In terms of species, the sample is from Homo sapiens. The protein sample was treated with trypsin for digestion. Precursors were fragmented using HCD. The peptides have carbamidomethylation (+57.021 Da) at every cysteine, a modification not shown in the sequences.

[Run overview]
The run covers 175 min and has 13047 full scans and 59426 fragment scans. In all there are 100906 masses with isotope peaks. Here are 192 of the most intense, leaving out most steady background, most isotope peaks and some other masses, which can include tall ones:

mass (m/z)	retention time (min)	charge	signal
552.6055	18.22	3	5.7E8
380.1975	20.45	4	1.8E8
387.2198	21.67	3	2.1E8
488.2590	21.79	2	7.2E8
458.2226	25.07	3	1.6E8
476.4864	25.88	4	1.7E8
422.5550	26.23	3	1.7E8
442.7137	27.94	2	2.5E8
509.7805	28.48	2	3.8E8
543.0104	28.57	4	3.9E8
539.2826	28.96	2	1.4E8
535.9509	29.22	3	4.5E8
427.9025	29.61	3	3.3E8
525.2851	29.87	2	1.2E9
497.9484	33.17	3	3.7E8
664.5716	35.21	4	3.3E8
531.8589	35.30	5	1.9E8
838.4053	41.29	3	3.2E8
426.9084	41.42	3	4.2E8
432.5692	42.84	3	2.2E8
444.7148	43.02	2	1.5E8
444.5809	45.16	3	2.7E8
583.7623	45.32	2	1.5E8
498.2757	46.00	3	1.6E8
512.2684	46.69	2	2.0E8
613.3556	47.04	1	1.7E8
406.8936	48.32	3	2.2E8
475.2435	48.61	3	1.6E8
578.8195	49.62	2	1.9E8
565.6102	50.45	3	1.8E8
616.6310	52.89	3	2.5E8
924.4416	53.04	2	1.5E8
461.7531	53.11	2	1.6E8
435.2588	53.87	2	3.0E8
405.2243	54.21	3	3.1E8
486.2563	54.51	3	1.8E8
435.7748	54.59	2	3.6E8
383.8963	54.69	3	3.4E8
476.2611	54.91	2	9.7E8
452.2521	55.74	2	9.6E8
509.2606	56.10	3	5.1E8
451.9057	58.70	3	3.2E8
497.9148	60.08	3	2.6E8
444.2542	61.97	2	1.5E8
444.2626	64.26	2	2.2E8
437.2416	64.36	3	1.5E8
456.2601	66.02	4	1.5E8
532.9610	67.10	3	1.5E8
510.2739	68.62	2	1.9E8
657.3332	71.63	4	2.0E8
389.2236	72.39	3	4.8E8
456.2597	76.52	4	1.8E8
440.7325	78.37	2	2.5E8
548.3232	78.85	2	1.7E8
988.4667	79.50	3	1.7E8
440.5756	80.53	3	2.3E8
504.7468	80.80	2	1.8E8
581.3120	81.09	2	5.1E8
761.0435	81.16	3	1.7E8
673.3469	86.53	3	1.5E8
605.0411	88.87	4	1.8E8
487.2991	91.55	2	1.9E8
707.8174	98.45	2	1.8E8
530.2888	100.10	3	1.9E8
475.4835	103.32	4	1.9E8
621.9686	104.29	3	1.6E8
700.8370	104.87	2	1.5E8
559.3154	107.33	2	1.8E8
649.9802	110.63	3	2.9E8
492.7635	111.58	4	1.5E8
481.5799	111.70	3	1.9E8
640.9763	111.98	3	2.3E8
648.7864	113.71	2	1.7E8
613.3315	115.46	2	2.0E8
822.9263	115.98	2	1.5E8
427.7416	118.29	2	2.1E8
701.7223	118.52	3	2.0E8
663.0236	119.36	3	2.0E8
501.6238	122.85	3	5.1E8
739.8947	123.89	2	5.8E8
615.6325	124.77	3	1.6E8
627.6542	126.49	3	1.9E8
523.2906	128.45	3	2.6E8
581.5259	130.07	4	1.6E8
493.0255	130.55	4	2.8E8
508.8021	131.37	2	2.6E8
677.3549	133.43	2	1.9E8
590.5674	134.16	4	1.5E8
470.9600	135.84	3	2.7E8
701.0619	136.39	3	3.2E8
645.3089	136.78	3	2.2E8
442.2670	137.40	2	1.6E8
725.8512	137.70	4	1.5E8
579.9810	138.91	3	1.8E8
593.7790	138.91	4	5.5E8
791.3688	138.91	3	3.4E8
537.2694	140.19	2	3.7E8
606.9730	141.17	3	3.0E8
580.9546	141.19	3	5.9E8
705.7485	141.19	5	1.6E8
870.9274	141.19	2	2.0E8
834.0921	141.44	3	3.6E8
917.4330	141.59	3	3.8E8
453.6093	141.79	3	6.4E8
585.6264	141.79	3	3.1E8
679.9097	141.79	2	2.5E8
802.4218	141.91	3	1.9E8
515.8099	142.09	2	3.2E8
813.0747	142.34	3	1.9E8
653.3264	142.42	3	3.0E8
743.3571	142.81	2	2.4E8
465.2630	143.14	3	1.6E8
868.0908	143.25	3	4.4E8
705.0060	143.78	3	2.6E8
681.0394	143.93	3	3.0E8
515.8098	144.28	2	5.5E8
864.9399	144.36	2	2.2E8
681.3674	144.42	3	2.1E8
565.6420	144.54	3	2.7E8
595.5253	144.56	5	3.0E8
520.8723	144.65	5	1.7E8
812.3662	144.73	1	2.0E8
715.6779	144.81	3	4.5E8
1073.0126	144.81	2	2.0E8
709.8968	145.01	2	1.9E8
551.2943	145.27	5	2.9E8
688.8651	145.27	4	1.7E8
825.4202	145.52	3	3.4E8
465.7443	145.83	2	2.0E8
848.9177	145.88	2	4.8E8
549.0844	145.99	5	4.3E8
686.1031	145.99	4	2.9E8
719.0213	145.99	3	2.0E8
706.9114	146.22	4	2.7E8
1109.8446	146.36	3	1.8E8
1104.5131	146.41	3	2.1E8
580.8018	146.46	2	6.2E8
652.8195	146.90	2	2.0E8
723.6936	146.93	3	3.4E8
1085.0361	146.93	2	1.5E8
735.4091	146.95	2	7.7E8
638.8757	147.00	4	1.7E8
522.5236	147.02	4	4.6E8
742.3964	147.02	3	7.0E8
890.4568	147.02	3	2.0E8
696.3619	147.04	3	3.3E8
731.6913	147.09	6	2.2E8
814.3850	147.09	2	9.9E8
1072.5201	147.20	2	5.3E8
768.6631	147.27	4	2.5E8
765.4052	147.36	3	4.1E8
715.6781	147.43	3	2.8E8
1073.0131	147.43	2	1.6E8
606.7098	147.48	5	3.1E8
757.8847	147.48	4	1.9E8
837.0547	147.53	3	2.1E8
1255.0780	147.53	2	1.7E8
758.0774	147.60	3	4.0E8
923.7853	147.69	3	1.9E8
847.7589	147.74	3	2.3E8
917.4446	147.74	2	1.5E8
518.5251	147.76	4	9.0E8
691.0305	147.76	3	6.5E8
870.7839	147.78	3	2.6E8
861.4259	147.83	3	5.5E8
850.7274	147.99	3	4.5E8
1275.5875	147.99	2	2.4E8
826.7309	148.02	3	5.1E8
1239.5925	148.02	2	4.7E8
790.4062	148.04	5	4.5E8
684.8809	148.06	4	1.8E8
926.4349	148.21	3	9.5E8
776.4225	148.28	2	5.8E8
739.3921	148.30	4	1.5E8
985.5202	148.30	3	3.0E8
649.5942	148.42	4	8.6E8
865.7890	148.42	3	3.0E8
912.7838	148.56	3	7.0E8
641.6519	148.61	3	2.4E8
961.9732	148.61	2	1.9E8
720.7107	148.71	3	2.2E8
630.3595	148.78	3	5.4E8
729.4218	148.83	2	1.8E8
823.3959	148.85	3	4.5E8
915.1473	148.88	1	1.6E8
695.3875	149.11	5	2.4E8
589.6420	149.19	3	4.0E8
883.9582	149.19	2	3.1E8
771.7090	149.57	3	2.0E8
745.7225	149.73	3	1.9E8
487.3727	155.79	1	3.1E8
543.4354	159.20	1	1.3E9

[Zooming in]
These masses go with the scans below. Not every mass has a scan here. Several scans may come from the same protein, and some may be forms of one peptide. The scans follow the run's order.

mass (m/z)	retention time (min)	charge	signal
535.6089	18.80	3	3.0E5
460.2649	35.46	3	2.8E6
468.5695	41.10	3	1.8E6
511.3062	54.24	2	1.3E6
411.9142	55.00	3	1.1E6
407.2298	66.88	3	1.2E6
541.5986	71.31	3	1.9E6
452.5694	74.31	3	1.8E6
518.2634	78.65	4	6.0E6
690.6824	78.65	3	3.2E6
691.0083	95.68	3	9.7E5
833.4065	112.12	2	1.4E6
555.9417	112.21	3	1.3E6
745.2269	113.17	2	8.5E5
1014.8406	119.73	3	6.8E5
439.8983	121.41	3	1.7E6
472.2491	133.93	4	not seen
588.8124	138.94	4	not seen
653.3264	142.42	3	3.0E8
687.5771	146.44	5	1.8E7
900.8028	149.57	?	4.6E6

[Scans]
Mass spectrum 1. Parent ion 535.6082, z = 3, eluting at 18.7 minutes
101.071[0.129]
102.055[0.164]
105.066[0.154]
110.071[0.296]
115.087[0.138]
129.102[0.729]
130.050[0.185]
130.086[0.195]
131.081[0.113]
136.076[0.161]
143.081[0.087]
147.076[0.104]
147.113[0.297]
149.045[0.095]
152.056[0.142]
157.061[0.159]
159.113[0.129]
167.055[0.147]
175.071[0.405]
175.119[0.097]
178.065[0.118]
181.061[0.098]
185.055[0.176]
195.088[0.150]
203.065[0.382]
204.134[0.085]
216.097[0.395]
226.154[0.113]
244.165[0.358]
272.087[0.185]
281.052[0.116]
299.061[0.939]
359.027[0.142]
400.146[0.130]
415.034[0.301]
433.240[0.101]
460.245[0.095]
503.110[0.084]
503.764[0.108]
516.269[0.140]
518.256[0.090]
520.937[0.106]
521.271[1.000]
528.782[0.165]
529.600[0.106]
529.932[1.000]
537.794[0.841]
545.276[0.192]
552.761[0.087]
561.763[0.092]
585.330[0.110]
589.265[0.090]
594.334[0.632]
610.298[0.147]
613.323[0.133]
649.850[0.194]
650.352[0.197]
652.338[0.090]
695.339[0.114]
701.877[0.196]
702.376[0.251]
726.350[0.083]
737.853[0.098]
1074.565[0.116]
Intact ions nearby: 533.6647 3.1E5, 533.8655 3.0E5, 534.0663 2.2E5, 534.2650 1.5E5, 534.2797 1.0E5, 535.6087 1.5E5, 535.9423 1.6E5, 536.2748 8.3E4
Suggested sequence: DSSQLGTDATKEKPK - 90%
Source protein: Band 4.1-like protein 2 (EPB41L2, O43491)
Peak assignments: 147.113 (y1), 244.165 (y2), 1074.565 (y10), 537.794 (y10^2+), 594.334 (y11^2+), 701.877 (y13^2+), 203.065 (b2), 552.761 (b11^2+), 129.102 (y1-H2O), 130.086 (y1-NH3), 226.154 (y2-H2O), 528.782 (y10-H2O^2+), 585.330 (y11-H2O^2+), 649.850 (y12-NH3^2+), 185.055 (b2-H2O), 272.087 (b3-H2O), 400.146 (b4-H2O), 175.071 (a2), 529.600 (precursor-H2O^3+), 529.932 (precursor-NH3^3+), 101.071 (imm(Q)), 102.055 (imm(E)), 650.352 (y12-NH3^2+ isotope), 702.376 (y13^2+ isotope)

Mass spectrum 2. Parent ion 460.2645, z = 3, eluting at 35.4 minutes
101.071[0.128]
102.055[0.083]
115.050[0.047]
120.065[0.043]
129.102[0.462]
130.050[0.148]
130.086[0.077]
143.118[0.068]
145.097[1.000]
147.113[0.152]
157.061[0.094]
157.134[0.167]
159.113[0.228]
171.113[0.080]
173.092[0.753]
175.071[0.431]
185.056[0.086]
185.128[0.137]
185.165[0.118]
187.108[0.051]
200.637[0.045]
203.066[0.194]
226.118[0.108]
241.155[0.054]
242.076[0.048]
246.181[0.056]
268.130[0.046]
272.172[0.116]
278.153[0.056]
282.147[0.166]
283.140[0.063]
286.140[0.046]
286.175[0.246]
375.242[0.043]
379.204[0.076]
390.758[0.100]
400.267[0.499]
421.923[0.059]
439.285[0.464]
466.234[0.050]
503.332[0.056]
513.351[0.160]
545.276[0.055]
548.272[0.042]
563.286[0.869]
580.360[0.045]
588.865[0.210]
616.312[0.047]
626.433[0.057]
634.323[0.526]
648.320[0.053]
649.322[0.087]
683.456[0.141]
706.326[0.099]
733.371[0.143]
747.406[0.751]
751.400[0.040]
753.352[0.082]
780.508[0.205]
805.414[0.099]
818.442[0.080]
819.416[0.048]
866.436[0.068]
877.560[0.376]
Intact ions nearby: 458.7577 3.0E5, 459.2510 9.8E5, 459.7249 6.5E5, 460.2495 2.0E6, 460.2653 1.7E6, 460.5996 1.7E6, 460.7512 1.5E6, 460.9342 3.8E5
Suggested sequence: DSGNKPPGLLPRK - 99%
Source protein: Glutathione S-transferase kappa 1 (GSTK1, Q9Y2Q3)
Peak assignments: 147.113 (y1), 400.267 (y3), 200.637 (y3^2+), 513.351 (y4), 626.433 (y5), 683.456 (y6), 780.508 (y7), 390.758 (y7^2+), 877.560 (y8), 439.285 (y8^2+), 503.332 (y9^2+), 588.865 (y11^2+), 421.923 (y12^3+), 203.066 (b2), 753.352 (b8), 866.436 (b9), 129.102 (y1-H2O), 130.086 (y1-NH3), 185.056 (b2-H2O), 242.076 (b3-H2O), 175.071 (a2)

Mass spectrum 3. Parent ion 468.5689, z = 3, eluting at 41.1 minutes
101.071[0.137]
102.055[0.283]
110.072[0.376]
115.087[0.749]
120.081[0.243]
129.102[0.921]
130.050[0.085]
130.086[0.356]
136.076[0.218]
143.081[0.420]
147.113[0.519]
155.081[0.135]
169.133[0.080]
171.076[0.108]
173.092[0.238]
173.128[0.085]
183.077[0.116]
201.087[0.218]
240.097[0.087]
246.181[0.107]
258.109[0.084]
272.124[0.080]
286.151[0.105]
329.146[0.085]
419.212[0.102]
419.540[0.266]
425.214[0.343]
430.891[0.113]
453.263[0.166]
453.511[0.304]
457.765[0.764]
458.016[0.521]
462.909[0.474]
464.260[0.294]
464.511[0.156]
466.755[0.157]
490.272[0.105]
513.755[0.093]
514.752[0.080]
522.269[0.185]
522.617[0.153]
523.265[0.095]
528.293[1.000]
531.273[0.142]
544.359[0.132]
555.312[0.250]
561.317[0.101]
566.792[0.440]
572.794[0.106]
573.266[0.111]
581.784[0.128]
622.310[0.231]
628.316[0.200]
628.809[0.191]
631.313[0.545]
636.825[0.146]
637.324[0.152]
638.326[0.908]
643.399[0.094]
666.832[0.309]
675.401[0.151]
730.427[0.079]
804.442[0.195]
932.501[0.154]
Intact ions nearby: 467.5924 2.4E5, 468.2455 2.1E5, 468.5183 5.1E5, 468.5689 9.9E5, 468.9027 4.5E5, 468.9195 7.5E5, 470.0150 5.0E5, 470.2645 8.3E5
Suggested sequence: AAEAEQEMQRIK - 99%
Source protein: Merlin (NF2, P35240)
Peak assignments: 147.113 (y1), 544.359 (y4), 675.401 (y5), 804.442 (y6), 932.501 (y7), 466.755 (y7^2+), 531.273 (y8^2+), 566.792 (y9^2+), 631.313 (y10^2+), 666.832 (y11^2+), 143.081 (b2), 272.124 (b3), 129.102 (y1-H2O), 130.086 (y1-NH3), 522.269 (y8-H2O^2+), 622.310 (y10-H2O^2+), 115.087 (a2), 329.146 (internal-AEQ), 101.071 (imm(Q)), 102.055 (imm(E))

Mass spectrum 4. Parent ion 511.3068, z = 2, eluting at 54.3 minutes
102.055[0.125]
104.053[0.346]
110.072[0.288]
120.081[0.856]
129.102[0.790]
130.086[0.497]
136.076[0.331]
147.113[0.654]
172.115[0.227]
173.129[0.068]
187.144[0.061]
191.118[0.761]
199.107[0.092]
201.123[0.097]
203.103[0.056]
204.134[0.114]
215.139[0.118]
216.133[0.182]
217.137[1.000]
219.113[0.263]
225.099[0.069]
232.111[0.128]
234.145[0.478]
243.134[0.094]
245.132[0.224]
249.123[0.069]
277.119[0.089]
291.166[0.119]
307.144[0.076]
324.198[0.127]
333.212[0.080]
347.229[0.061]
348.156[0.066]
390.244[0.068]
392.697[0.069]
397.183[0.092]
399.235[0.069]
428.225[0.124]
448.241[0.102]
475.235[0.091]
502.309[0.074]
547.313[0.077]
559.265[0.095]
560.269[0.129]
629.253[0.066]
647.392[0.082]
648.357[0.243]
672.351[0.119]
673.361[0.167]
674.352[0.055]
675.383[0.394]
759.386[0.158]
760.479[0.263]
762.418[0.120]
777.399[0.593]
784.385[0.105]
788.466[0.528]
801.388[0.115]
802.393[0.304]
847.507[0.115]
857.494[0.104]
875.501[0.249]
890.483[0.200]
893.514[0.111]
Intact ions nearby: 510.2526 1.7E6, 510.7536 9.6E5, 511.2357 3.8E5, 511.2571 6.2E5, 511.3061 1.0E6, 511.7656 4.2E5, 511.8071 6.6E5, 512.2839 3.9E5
Suggested sequence: LERLYLSK - 98%
Source protein: Decorin (DCN, P07585)
Peak assignments: 147.113 (y1), 234.145 (y2), 347.229 (y3), 390.244 (y6^2+), 243.134 (b2), 399.235 (b3), 675.383 (b5), 788.466 (b6), 875.501 (b7), 129.102 (y1-H2O), 130.086 (y1-NH3), 216.133 (y2-H2O), 857.494 (b7-H2O), 215.139 (a2), 647.392 (a5), 847.507 (a7), 102.055 (imm(E)), 136.076 (imm(Y))

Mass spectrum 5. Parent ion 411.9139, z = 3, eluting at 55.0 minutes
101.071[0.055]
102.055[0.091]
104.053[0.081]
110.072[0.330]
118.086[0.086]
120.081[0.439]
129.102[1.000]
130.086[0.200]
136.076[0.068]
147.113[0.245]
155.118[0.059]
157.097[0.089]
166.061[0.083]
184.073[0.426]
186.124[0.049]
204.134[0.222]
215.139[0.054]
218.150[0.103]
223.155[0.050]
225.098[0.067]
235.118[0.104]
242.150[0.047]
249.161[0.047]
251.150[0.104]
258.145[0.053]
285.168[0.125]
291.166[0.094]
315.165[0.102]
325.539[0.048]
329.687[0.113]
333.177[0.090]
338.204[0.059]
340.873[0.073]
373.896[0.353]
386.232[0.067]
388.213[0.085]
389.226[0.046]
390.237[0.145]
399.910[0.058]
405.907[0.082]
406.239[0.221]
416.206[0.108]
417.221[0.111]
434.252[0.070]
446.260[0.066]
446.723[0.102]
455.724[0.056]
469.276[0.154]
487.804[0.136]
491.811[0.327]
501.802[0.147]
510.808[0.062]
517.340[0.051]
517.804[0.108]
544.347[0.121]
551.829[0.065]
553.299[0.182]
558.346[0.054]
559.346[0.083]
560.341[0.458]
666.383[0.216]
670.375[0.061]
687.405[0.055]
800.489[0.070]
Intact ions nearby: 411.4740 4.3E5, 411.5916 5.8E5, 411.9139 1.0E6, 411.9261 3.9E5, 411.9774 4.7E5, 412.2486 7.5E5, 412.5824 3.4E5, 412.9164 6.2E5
Suggested sequence: KAPHLQLIEGK - 99%
Source protein: Band 4.1-like protein 2 (EPB41L2, O43491)
Peak assignments: 147.113 (y1), 204.134 (y2), 333.177 (y3), 446.260 (y4), 559.346 (y5), 687.405 (y6), 800.489 (y7), 469.276 (y8^2+), 517.804 (y9^2+), 434.252 (b4), 338.204 (b6^2+), 129.102 (y1-H2O), 130.086 (y1-NH3), 186.124 (y2-H2O), 315.165 (y3-H2O), 670.375 (y6-NH3), 417.221 (b4-NH3), 329.687 (b6-NH3^2+), 386.232 (b7-NH3^2+), 405.907 (precursor-H2O^3+), 406.239 (precursor-NH3^3+), 101.071 (imm(Q)), 102.055 (imm(E)), 110.072 (imm(H))

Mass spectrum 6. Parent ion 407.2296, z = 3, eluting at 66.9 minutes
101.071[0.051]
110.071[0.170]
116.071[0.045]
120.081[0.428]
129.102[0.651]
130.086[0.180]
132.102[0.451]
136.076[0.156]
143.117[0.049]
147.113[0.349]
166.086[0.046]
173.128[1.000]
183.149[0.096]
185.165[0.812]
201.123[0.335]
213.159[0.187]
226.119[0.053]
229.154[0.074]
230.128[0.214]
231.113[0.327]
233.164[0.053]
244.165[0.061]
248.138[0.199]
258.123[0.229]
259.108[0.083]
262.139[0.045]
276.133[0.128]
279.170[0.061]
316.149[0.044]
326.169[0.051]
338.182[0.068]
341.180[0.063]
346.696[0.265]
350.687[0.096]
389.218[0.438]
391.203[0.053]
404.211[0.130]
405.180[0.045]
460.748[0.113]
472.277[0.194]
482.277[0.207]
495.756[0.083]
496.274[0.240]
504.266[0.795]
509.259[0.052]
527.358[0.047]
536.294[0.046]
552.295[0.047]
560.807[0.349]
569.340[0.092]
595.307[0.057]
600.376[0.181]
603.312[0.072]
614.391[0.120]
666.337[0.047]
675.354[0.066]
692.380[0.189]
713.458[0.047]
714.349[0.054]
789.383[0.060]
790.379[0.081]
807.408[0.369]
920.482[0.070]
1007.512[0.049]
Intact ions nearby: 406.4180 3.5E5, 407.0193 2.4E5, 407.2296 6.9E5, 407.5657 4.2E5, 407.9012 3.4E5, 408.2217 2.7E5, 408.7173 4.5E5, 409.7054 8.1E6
Suggested sequence: VLSIDQRNFK - 99%
Source protein: Protein archease (ZBTB8OS, Q8IWT0)
Peak assignments: 147.113 (y1), 692.380 (y5), 346.696 (y5^2+), 807.408 (y6), 404.211 (y6^2+), 920.482 (y7), 460.748 (y7^2+), 1007.512 (y8), 504.266 (y8^2+), 560.807 (y9^2+), 213.159 (b2), 129.102 (y1-H2O), 130.086 (y1-NH3), 391.203 (y3-NH3), 675.354 (y5-NH3), 338.182 (y5-NH3^2+), 790.379 (y6-NH3), 495.756 (y8-NH3^2+), 552.295 (y9-NH3^2+), 185.165 (a2), 173.128 (internal-LS-CO), 201.123 (internal-LS), 316.149 (internal-SID), 101.071 (imm(Q)), 120.081 (imm(F))

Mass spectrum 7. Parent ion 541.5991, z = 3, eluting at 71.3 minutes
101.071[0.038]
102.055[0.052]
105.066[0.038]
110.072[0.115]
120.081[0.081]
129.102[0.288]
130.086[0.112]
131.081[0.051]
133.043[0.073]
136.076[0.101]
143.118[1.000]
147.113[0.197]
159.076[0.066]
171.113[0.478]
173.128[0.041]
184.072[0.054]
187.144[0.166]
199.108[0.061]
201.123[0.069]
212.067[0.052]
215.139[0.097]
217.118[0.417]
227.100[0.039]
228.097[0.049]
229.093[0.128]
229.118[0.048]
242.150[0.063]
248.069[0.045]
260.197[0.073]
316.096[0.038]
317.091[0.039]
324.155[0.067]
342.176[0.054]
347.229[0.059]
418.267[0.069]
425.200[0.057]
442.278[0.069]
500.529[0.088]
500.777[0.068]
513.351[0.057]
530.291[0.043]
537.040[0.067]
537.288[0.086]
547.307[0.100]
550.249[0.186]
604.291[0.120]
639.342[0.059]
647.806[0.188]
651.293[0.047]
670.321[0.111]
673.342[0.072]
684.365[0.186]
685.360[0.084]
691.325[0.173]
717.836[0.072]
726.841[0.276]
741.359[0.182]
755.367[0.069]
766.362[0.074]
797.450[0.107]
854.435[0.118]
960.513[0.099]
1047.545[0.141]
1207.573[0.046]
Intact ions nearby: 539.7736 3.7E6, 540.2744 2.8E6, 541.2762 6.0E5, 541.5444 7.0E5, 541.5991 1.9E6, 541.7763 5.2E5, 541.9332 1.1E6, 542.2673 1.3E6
Suggested sequence: AVASSCSYLHEASLK - 99%
Source protein: Protein AMN1 homolog (AMN1, Q8IY45)
Peak assignments: 147.113 (y1), 260.197 (y2), 347.229 (y3), 418.267 (y4), 547.307 (y5), 684.365 (y6), 797.450 (y7), 960.513 (y8), 1047.545 (y9), 1207.573 (y10), 604.291 (y10^2+), 647.806 (y11^2+), 691.325 (y12^2+), 726.841 (y13^2+), 171.113 (b2), 242.150 (b3), 129.102 (y1-H2O), 130.086 (y1-NH3), 201.123 (y4-NH3^2+), 717.836 (y13-H2O^2+), 143.118 (a2), 131.081 (internal-AS-CO), 159.076 (internal-AS), 248.069 (internal-SC), 102.055 (imm(E)), 110.072 (imm(H)), 133.043 (imm(C(cam))), 136.076 (imm(Y))

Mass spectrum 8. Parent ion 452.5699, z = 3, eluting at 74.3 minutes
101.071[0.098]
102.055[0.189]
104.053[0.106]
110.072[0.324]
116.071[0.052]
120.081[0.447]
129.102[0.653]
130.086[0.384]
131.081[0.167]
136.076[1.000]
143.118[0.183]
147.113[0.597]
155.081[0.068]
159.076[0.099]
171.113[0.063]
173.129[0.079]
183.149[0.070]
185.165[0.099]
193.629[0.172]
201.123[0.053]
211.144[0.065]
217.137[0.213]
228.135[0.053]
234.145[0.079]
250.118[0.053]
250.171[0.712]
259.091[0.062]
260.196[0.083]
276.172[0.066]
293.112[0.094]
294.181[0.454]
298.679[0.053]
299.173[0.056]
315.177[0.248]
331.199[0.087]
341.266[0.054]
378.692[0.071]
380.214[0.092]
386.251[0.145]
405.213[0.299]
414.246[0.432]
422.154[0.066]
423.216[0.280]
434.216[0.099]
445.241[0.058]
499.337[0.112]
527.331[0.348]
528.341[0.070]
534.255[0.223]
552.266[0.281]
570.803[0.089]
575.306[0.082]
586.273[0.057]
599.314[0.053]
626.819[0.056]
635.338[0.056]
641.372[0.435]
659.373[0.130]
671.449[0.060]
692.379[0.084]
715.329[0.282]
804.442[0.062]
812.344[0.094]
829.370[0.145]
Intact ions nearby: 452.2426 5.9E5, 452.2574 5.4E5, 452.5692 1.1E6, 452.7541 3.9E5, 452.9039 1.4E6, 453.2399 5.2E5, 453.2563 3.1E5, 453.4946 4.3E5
Suggested sequence: SARVINYEEFK - 99%
Source protein: Tubulin polymerization-promoting protein family member 3 (TPPP3, Q9BW30)
Peak assignments: 147.113 (y1), 294.181 (y2), 552.266 (y4), 715.329 (y5), 829.370 (y6), 599.314 (y9^2+), 159.076 (b2), 315.177 (b3), 414.246 (b4), 527.331 (b5), 641.372 (b6), 804.442 (b7), 129.102 (y1-H2O), 130.086 (y1-NH3), 276.172 (y2-H2O), 405.213 (y3-H2O), 534.255 (y4-H2O), 812.344 (y6-NH3), 131.081 (a2), 386.251 (a4), 499.337 (a5), 228.135 (internal-IN), 259.091 (internal-EE), 293.112 (internal-YE), 422.154 (internal-YEE), 102.055 (imm(E)), 120.081 (imm(F)), 136.076 (imm(Y))

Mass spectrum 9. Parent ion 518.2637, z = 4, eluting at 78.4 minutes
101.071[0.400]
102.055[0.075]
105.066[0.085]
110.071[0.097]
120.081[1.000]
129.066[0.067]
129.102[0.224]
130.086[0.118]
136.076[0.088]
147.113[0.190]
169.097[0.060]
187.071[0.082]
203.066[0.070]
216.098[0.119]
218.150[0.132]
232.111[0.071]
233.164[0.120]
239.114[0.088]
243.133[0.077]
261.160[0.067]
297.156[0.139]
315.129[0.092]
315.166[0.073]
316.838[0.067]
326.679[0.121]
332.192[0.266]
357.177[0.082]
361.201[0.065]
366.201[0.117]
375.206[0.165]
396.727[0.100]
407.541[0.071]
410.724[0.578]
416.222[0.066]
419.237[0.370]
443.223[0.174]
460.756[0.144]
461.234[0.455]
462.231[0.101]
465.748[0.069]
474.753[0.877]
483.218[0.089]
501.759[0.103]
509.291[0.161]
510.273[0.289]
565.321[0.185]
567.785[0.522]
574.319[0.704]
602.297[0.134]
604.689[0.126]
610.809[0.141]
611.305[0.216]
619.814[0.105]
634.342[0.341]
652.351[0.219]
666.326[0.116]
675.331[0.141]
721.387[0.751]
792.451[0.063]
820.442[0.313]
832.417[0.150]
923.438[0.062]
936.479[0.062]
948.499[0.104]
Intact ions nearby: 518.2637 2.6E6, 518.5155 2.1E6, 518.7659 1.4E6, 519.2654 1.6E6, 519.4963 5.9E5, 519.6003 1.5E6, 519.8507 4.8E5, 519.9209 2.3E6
Suggested sequence: THRGLSPAQADSQFLENAK - 99%
Source protein: Band 4.1-like protein 2 (EPB41L2, O43491)
Peak assignments: 147.113 (y1), 218.150 (y2), 332.192 (y3), 461.234 (y4), 574.319 (y5), 721.387 (y6), 361.201 (y6^2+), 936.479 (y8), 239.114 (b2), 565.321 (b5), 652.351 (b6), 326.679 (b6^2+), 375.206 (b7^2+), 820.442 (b8), 410.724 (b8^2+), 948.499 (b9), 474.753 (b9^2+), 316.838 (b9^3+), 510.273 (b10^2+), 567.785 (b11^2+), 611.305 (b12^2+), 675.331 (b13^2+), 129.102 (y1-H2O), 130.086 (y1-NH3), 315.166 (y3-NH3), 443.223 (y4-H2O), 832.417 (y7-NH3), 416.222 (y7-H2O^2+), 634.342 (b6-H2O), 366.201 (b7-H2O^2+), 465.748 (b9-H2O^2+), 501.759 (b10-NH3^2+), 602.297 (b12-H2O^2+), 666.326 (b13-H2O^2+), 792.451 (a8), 169.097 (internal-PA), 187.071 (internal-AD), 203.066 (internal-DS), 216.098 (internal-SQ), 233.164 (internal-FL-CO), 243.133 (internal-LE), 261.160 (internal-FL), 297.156 (internal-PAQ), 315.129 (internal-QAD), 357.177 (internal-LEN), 483.218 (internal-PAQAD), 101.071 (imm(Q)), 102.055 (imm(E)), 110.071 (imm(H)), 120.081 (imm(F))

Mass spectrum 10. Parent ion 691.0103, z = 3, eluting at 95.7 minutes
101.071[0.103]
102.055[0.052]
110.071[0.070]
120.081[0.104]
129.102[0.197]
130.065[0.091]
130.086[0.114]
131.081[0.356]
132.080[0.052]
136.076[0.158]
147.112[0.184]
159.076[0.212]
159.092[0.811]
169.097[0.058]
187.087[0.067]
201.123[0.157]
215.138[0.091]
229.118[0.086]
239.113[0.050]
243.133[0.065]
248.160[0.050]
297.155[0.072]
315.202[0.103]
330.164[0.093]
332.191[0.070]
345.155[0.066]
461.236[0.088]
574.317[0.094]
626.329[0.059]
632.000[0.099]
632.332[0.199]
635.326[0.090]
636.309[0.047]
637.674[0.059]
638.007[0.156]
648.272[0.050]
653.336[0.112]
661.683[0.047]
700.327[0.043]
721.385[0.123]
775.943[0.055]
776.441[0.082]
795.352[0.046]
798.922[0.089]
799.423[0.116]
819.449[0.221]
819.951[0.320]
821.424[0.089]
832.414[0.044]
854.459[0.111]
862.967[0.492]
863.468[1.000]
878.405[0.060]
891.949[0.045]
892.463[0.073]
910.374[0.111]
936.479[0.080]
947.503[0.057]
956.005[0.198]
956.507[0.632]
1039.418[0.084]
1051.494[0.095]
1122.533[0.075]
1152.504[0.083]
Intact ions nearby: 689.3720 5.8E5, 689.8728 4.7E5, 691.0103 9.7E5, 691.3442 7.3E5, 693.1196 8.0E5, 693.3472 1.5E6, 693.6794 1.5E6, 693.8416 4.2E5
Relative to scan 9, the neutral mass is about 0.98 Da heavier. The peaks in common include that scan's b2, y1, y3, y4, y5, y6 and y8. Shifted by that mass: scan 9's b6 to 653.336, b8 to 821.424.
Suggested sequence: THR[+0.9840]GLSPAQADSQFLENAK - 85%
Source protein: Band 4.1-like protein 2 (EPB41L2, O43491)
Peak assignments: 147.112 (y1), 332.191 (y3), 461.236 (y4), 574.317 (y5), 721.385 (y6), 936.479 (y8), 1051.494 (y9), 1122.533 (y10), 239.113 (b2), 653.336 (b6), 821.424 (b8), 129.102 (y1-H2O), 130.086 (y1-NH3), 201.123 (y2-NH3), 832.414 (y7-NH3), 635.326 (b6-H2O), 636.309 (b6-NH3), 101.071 (imm(Q)), 102.055 (imm(E)), 110.071 (imm(H)), 120.081 (imm(F))

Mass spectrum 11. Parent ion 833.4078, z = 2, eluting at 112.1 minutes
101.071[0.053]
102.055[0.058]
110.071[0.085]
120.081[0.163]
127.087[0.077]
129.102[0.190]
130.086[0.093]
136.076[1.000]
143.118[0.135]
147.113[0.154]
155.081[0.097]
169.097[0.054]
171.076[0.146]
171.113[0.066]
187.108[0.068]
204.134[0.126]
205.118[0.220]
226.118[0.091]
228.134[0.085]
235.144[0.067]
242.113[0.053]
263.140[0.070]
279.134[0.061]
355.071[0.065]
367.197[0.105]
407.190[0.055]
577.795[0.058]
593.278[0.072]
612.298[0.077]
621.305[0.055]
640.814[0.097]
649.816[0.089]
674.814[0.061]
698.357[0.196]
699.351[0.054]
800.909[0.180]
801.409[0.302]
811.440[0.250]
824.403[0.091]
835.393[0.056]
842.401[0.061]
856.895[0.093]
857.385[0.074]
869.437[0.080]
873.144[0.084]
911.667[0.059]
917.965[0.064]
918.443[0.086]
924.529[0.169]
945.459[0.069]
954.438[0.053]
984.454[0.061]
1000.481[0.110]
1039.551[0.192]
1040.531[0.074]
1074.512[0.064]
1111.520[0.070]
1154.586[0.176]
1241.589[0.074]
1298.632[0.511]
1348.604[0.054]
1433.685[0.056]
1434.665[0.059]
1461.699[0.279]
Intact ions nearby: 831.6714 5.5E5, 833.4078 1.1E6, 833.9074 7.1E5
Suggested sequence: GIAGRQDILDDSGYVS - 99%
Source protein: Tubulin polymerization-promoting protein family member 3 (TPPP3, Q9BW30)
Peak assignments: 205.118 (y2), 171.113 (b2), 698.357 (b7), 811.440 (b8), 924.529 (b9), 1039.551 (b10), 1154.586 (b11), 577.795 (b11^2+), 1241.589 (b12), 621.305 (b12^2+), 1298.632 (b13), 649.816 (b13^2+), 1461.699 (b14), 187.108 (y2-H2O), 407.190 (y4-H2O), 612.298 (b12-H2O^2+), 640.814 (b13-H2O^2+), 143.118 (a2), 824.403 (precursor-H2O^2+), 235.144 (internal-YV-CO), 263.140 (internal-YV), 101.071 (imm(Q)), 136.076 (imm(Y))

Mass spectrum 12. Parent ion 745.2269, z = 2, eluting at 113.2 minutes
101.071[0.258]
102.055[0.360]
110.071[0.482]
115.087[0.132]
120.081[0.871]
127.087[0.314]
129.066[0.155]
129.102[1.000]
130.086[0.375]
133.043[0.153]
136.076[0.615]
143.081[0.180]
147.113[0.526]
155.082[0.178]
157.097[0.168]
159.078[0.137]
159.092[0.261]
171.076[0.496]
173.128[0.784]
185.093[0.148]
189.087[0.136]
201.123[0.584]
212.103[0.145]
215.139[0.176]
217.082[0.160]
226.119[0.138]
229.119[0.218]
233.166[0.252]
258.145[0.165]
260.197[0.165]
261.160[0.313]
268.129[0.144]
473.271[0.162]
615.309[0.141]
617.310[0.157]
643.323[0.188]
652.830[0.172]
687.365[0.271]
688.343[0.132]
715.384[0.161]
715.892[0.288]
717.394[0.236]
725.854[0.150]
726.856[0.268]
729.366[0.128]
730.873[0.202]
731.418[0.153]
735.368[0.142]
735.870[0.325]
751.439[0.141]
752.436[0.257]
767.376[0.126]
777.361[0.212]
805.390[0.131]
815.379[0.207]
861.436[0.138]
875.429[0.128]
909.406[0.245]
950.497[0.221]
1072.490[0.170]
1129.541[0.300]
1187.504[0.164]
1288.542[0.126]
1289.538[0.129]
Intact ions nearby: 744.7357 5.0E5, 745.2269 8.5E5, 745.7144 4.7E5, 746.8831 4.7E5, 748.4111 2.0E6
Suggested sequence: no confident match

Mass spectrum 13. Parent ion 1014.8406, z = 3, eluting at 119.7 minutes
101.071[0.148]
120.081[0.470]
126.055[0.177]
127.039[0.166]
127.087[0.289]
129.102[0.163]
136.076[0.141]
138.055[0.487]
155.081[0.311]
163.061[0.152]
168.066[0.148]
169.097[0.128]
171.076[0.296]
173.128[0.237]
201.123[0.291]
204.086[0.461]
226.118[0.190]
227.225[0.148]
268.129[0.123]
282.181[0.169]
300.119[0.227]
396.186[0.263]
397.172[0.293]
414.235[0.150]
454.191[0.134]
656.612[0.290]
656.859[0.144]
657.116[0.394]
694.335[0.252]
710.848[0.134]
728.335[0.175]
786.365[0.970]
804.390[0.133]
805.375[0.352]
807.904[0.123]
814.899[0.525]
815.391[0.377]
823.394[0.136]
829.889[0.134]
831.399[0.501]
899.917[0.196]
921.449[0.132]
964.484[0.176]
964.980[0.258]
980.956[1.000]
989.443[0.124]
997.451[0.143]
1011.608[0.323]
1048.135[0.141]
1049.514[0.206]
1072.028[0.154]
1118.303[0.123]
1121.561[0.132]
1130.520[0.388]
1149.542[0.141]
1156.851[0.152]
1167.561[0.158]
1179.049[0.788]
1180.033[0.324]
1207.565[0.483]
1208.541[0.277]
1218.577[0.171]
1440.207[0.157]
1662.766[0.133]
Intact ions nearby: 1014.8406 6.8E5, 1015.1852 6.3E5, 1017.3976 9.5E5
Suggested sequence: unknown

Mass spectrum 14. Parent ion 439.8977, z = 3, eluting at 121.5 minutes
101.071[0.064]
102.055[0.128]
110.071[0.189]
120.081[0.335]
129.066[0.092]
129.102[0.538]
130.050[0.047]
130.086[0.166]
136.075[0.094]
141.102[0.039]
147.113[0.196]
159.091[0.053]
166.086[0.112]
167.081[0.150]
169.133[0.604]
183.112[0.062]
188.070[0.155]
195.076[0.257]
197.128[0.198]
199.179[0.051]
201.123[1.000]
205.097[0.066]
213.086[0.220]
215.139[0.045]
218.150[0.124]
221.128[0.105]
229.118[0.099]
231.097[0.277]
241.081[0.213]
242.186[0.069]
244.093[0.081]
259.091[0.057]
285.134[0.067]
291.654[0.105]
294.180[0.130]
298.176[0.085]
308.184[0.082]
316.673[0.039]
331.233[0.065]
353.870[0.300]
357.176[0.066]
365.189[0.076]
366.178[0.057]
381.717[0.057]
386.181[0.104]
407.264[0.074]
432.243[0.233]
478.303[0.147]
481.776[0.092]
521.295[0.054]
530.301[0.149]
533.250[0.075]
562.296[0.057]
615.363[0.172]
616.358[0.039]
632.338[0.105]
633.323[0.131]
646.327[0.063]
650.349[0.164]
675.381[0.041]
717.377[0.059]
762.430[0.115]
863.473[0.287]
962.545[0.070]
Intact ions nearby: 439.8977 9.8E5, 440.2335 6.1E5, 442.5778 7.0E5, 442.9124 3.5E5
Suggested sequence: EEPVTFHFLAK - 99%
Source protein: Merlin (NF2, P35240)
Peak assignments: 147.113 (y1), 218.150 (y2), 331.233 (y3), 478.303 (y4), 615.363 (y5), 308.184 (y5^2+), 762.430 (y6), 381.717 (y6^2+), 863.473 (y7), 432.243 (y7^2+), 962.545 (y8), 481.776 (y8^2+), 530.301 (y9^2+), 353.870 (y9^3+), 259.091 (b2), 129.102 (y1-H2O), 130.086 (y1-NH3), 201.123 (y2-NH3), 521.295 (y9-H2O^2+), 241.081 (b2-H2O), 102.055 (a1), 231.097 (a2), 169.133 (internal-PV-CO), 197.128 (internal-PV), 285.134 (internal-FH), 298.176 (internal-PVT), 386.181 (internal-TFH), 533.250 (internal-TFHF), 110.071 (imm(H)), 120.081 (imm(F))

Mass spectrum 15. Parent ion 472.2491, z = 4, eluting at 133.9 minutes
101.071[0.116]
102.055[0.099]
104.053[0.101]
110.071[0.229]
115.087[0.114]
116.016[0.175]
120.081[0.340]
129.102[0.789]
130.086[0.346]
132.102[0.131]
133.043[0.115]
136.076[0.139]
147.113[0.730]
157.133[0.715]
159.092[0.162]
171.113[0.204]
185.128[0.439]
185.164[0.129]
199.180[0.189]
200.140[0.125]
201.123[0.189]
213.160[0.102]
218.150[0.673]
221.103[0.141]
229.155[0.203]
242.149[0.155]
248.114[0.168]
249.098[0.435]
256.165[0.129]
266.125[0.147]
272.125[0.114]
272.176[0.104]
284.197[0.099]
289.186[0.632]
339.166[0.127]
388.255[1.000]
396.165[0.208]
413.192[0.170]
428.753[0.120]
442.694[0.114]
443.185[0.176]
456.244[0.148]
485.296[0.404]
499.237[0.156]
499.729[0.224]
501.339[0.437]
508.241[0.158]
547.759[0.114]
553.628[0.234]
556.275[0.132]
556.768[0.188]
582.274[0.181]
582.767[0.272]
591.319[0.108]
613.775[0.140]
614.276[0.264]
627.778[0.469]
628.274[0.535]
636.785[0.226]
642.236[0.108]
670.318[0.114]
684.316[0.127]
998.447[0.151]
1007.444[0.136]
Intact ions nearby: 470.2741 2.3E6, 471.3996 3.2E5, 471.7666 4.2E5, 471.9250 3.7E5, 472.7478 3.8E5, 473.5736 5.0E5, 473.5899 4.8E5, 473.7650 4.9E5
Suggested sequence: QHFMDSRIPCLIVAAK - 99%
Source protein: Mitochondrial Rho GTPase 1 (RHOT1, Q8IXI2)
Peak assignments: 147.113 (y1), 218.150 (y2), 289.186 (y3), 388.255 (y4), 501.339 (y5), 266.125 (b2), 413.192 (b3), 508.241 (b8^2+), 339.166 (b8^3+), 556.768 (b9^2+), 636.785 (b10^2+), 129.102 (y1-H2O), 130.086 (y1-NH3), 200.140 (y2-H2O), 201.123 (y2-NH3), 248.114 (b2-H2O), 249.098 (b2-NH3), 396.165 (b3-NH3), 642.236 (b5-NH3), 442.694 (b7-H2O^2+), 443.185 (b7-NH3^2+), 998.447 (b8-NH3), 499.237 (b8-H2O^2+), 499.729 (b8-NH3^2+), 547.759 (b9-H2O^2+), 627.778 (b10-H2O^2+), 628.274 (b10-NH3^2+), 684.316 (b11-H2O^2+), 101.071 (a1), 171.113 (internal-VA), 185.164 (internal-IV-CO), 213.160 (internal-IV), 242.149 (internal-VAA), 284.197 (internal-IVA), 104.053 (imm(M)), 110.071 (imm(H)), 120.081 (imm(F)), 133.043 (imm(C(cam)))

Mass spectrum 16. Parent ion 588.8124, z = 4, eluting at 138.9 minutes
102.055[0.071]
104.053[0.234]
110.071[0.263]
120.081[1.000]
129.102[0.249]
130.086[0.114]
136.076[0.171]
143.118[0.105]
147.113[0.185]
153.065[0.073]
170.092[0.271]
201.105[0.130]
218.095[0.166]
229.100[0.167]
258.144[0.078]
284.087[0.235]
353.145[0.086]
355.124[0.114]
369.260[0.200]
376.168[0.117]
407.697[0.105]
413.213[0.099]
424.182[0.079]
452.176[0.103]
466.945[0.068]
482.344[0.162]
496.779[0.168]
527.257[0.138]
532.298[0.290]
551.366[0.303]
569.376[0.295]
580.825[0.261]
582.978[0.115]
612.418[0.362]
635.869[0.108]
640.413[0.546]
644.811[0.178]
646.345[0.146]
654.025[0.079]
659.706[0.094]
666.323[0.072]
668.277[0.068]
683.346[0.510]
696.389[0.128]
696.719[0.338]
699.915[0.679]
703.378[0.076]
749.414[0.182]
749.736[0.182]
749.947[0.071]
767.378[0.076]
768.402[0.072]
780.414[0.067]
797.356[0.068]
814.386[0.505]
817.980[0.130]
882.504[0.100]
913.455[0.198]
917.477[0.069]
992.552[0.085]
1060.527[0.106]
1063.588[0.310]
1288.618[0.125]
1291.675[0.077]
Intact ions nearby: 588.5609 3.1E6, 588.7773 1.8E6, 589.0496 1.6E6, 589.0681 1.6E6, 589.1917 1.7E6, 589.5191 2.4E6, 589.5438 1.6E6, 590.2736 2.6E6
Suggested sequence: NMQN[+0.9840]VEHVPLSLDRAMRLVK picked at isotope +1 - 30%; or N[+0.9840]MQNVEHVPLSLDRAMRLVK picked at isotope +1 - 20%; or NMQ[+0.9840]NVEHVPLSLDRAMRLVK picked at isotope +1 - 5%
Source protein: Proteasome subunit beta type-1 (PSMB1, P20618), if the peptide is right
Peak assignments, taking the likeliest candidate: 147.113 (y1), 699.915 (y12^2+), 466.945 (y12^3+), 817.980 (y14^2+), 882.504 (y15^2+), 129.102 (y1-H2O), 130.086 (y1-NH3), 218.095 (a2), 102.055 (imm(E)), 104.053 (imm(M)), 110.071 (imm(H))

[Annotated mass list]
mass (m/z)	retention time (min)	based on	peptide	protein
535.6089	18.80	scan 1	DSSQLGTDATKEKPK	EPB41L2
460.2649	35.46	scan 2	DSGNKPPGLLPRK	GSTK1
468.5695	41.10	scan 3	AAEAEQEMQRIK	NF2
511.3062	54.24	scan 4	LERLYLSK	DCN
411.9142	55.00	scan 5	KAPHLQLIEGK	EPB41L2
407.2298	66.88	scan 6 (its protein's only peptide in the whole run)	VLSIDQRNFK	ZBTB8OS (rests on one peptide)
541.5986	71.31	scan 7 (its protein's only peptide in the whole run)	AVASSCSYLHEASLK	AMN1 (rests on one peptide)
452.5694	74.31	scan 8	SARVINYEEFK	TPPP3
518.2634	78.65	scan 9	THRGLSPAQADSQFLENAK	EPB41L2
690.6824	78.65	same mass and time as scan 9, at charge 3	THRGLSPAQADSQFLENAK	EPB41L2
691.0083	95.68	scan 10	THR[+0.9840]GLSPAQADSQFLENAK	EPB41L2
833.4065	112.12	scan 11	GIAGRQDILDDSGYVS	TPPP3
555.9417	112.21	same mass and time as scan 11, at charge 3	GIAGRQDILDDSGYVS	TPPP3
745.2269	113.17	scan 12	not assigned	-
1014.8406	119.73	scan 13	not assigned	-
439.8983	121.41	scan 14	EEPVTFHFLAK	NF2
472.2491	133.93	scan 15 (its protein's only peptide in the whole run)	QHFMDSRIPCLIVAAK	RHOT1 (rests on one peptide)
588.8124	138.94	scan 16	NMQN[+0.9840]VEHVPLSLDRAMRLVK picked at isotope +1 (only a guess)	PSMB1, if the peptide is right
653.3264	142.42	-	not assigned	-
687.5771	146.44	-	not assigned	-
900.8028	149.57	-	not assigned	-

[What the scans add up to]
- Scans 1, 5, 9 and 10: 3 peptides of Band 4.1-like protein 2 (EPB41L2, O43491). These scans cover residues 14-28, 381-399 and 601-611 of its 1005 residues.
- Scans 3 and 14: 2 peptides of Merlin (NF2, P35240). These scans cover residues 89-99 and 402-413 of its 595 residues.
- Scans 8 and 11: 2 peptides of Tubulin polymerization-promoting protein family member 3 (TPPP3, Q9BW30). These scans cover residues 66-76 and 147-162 of its 176 residues.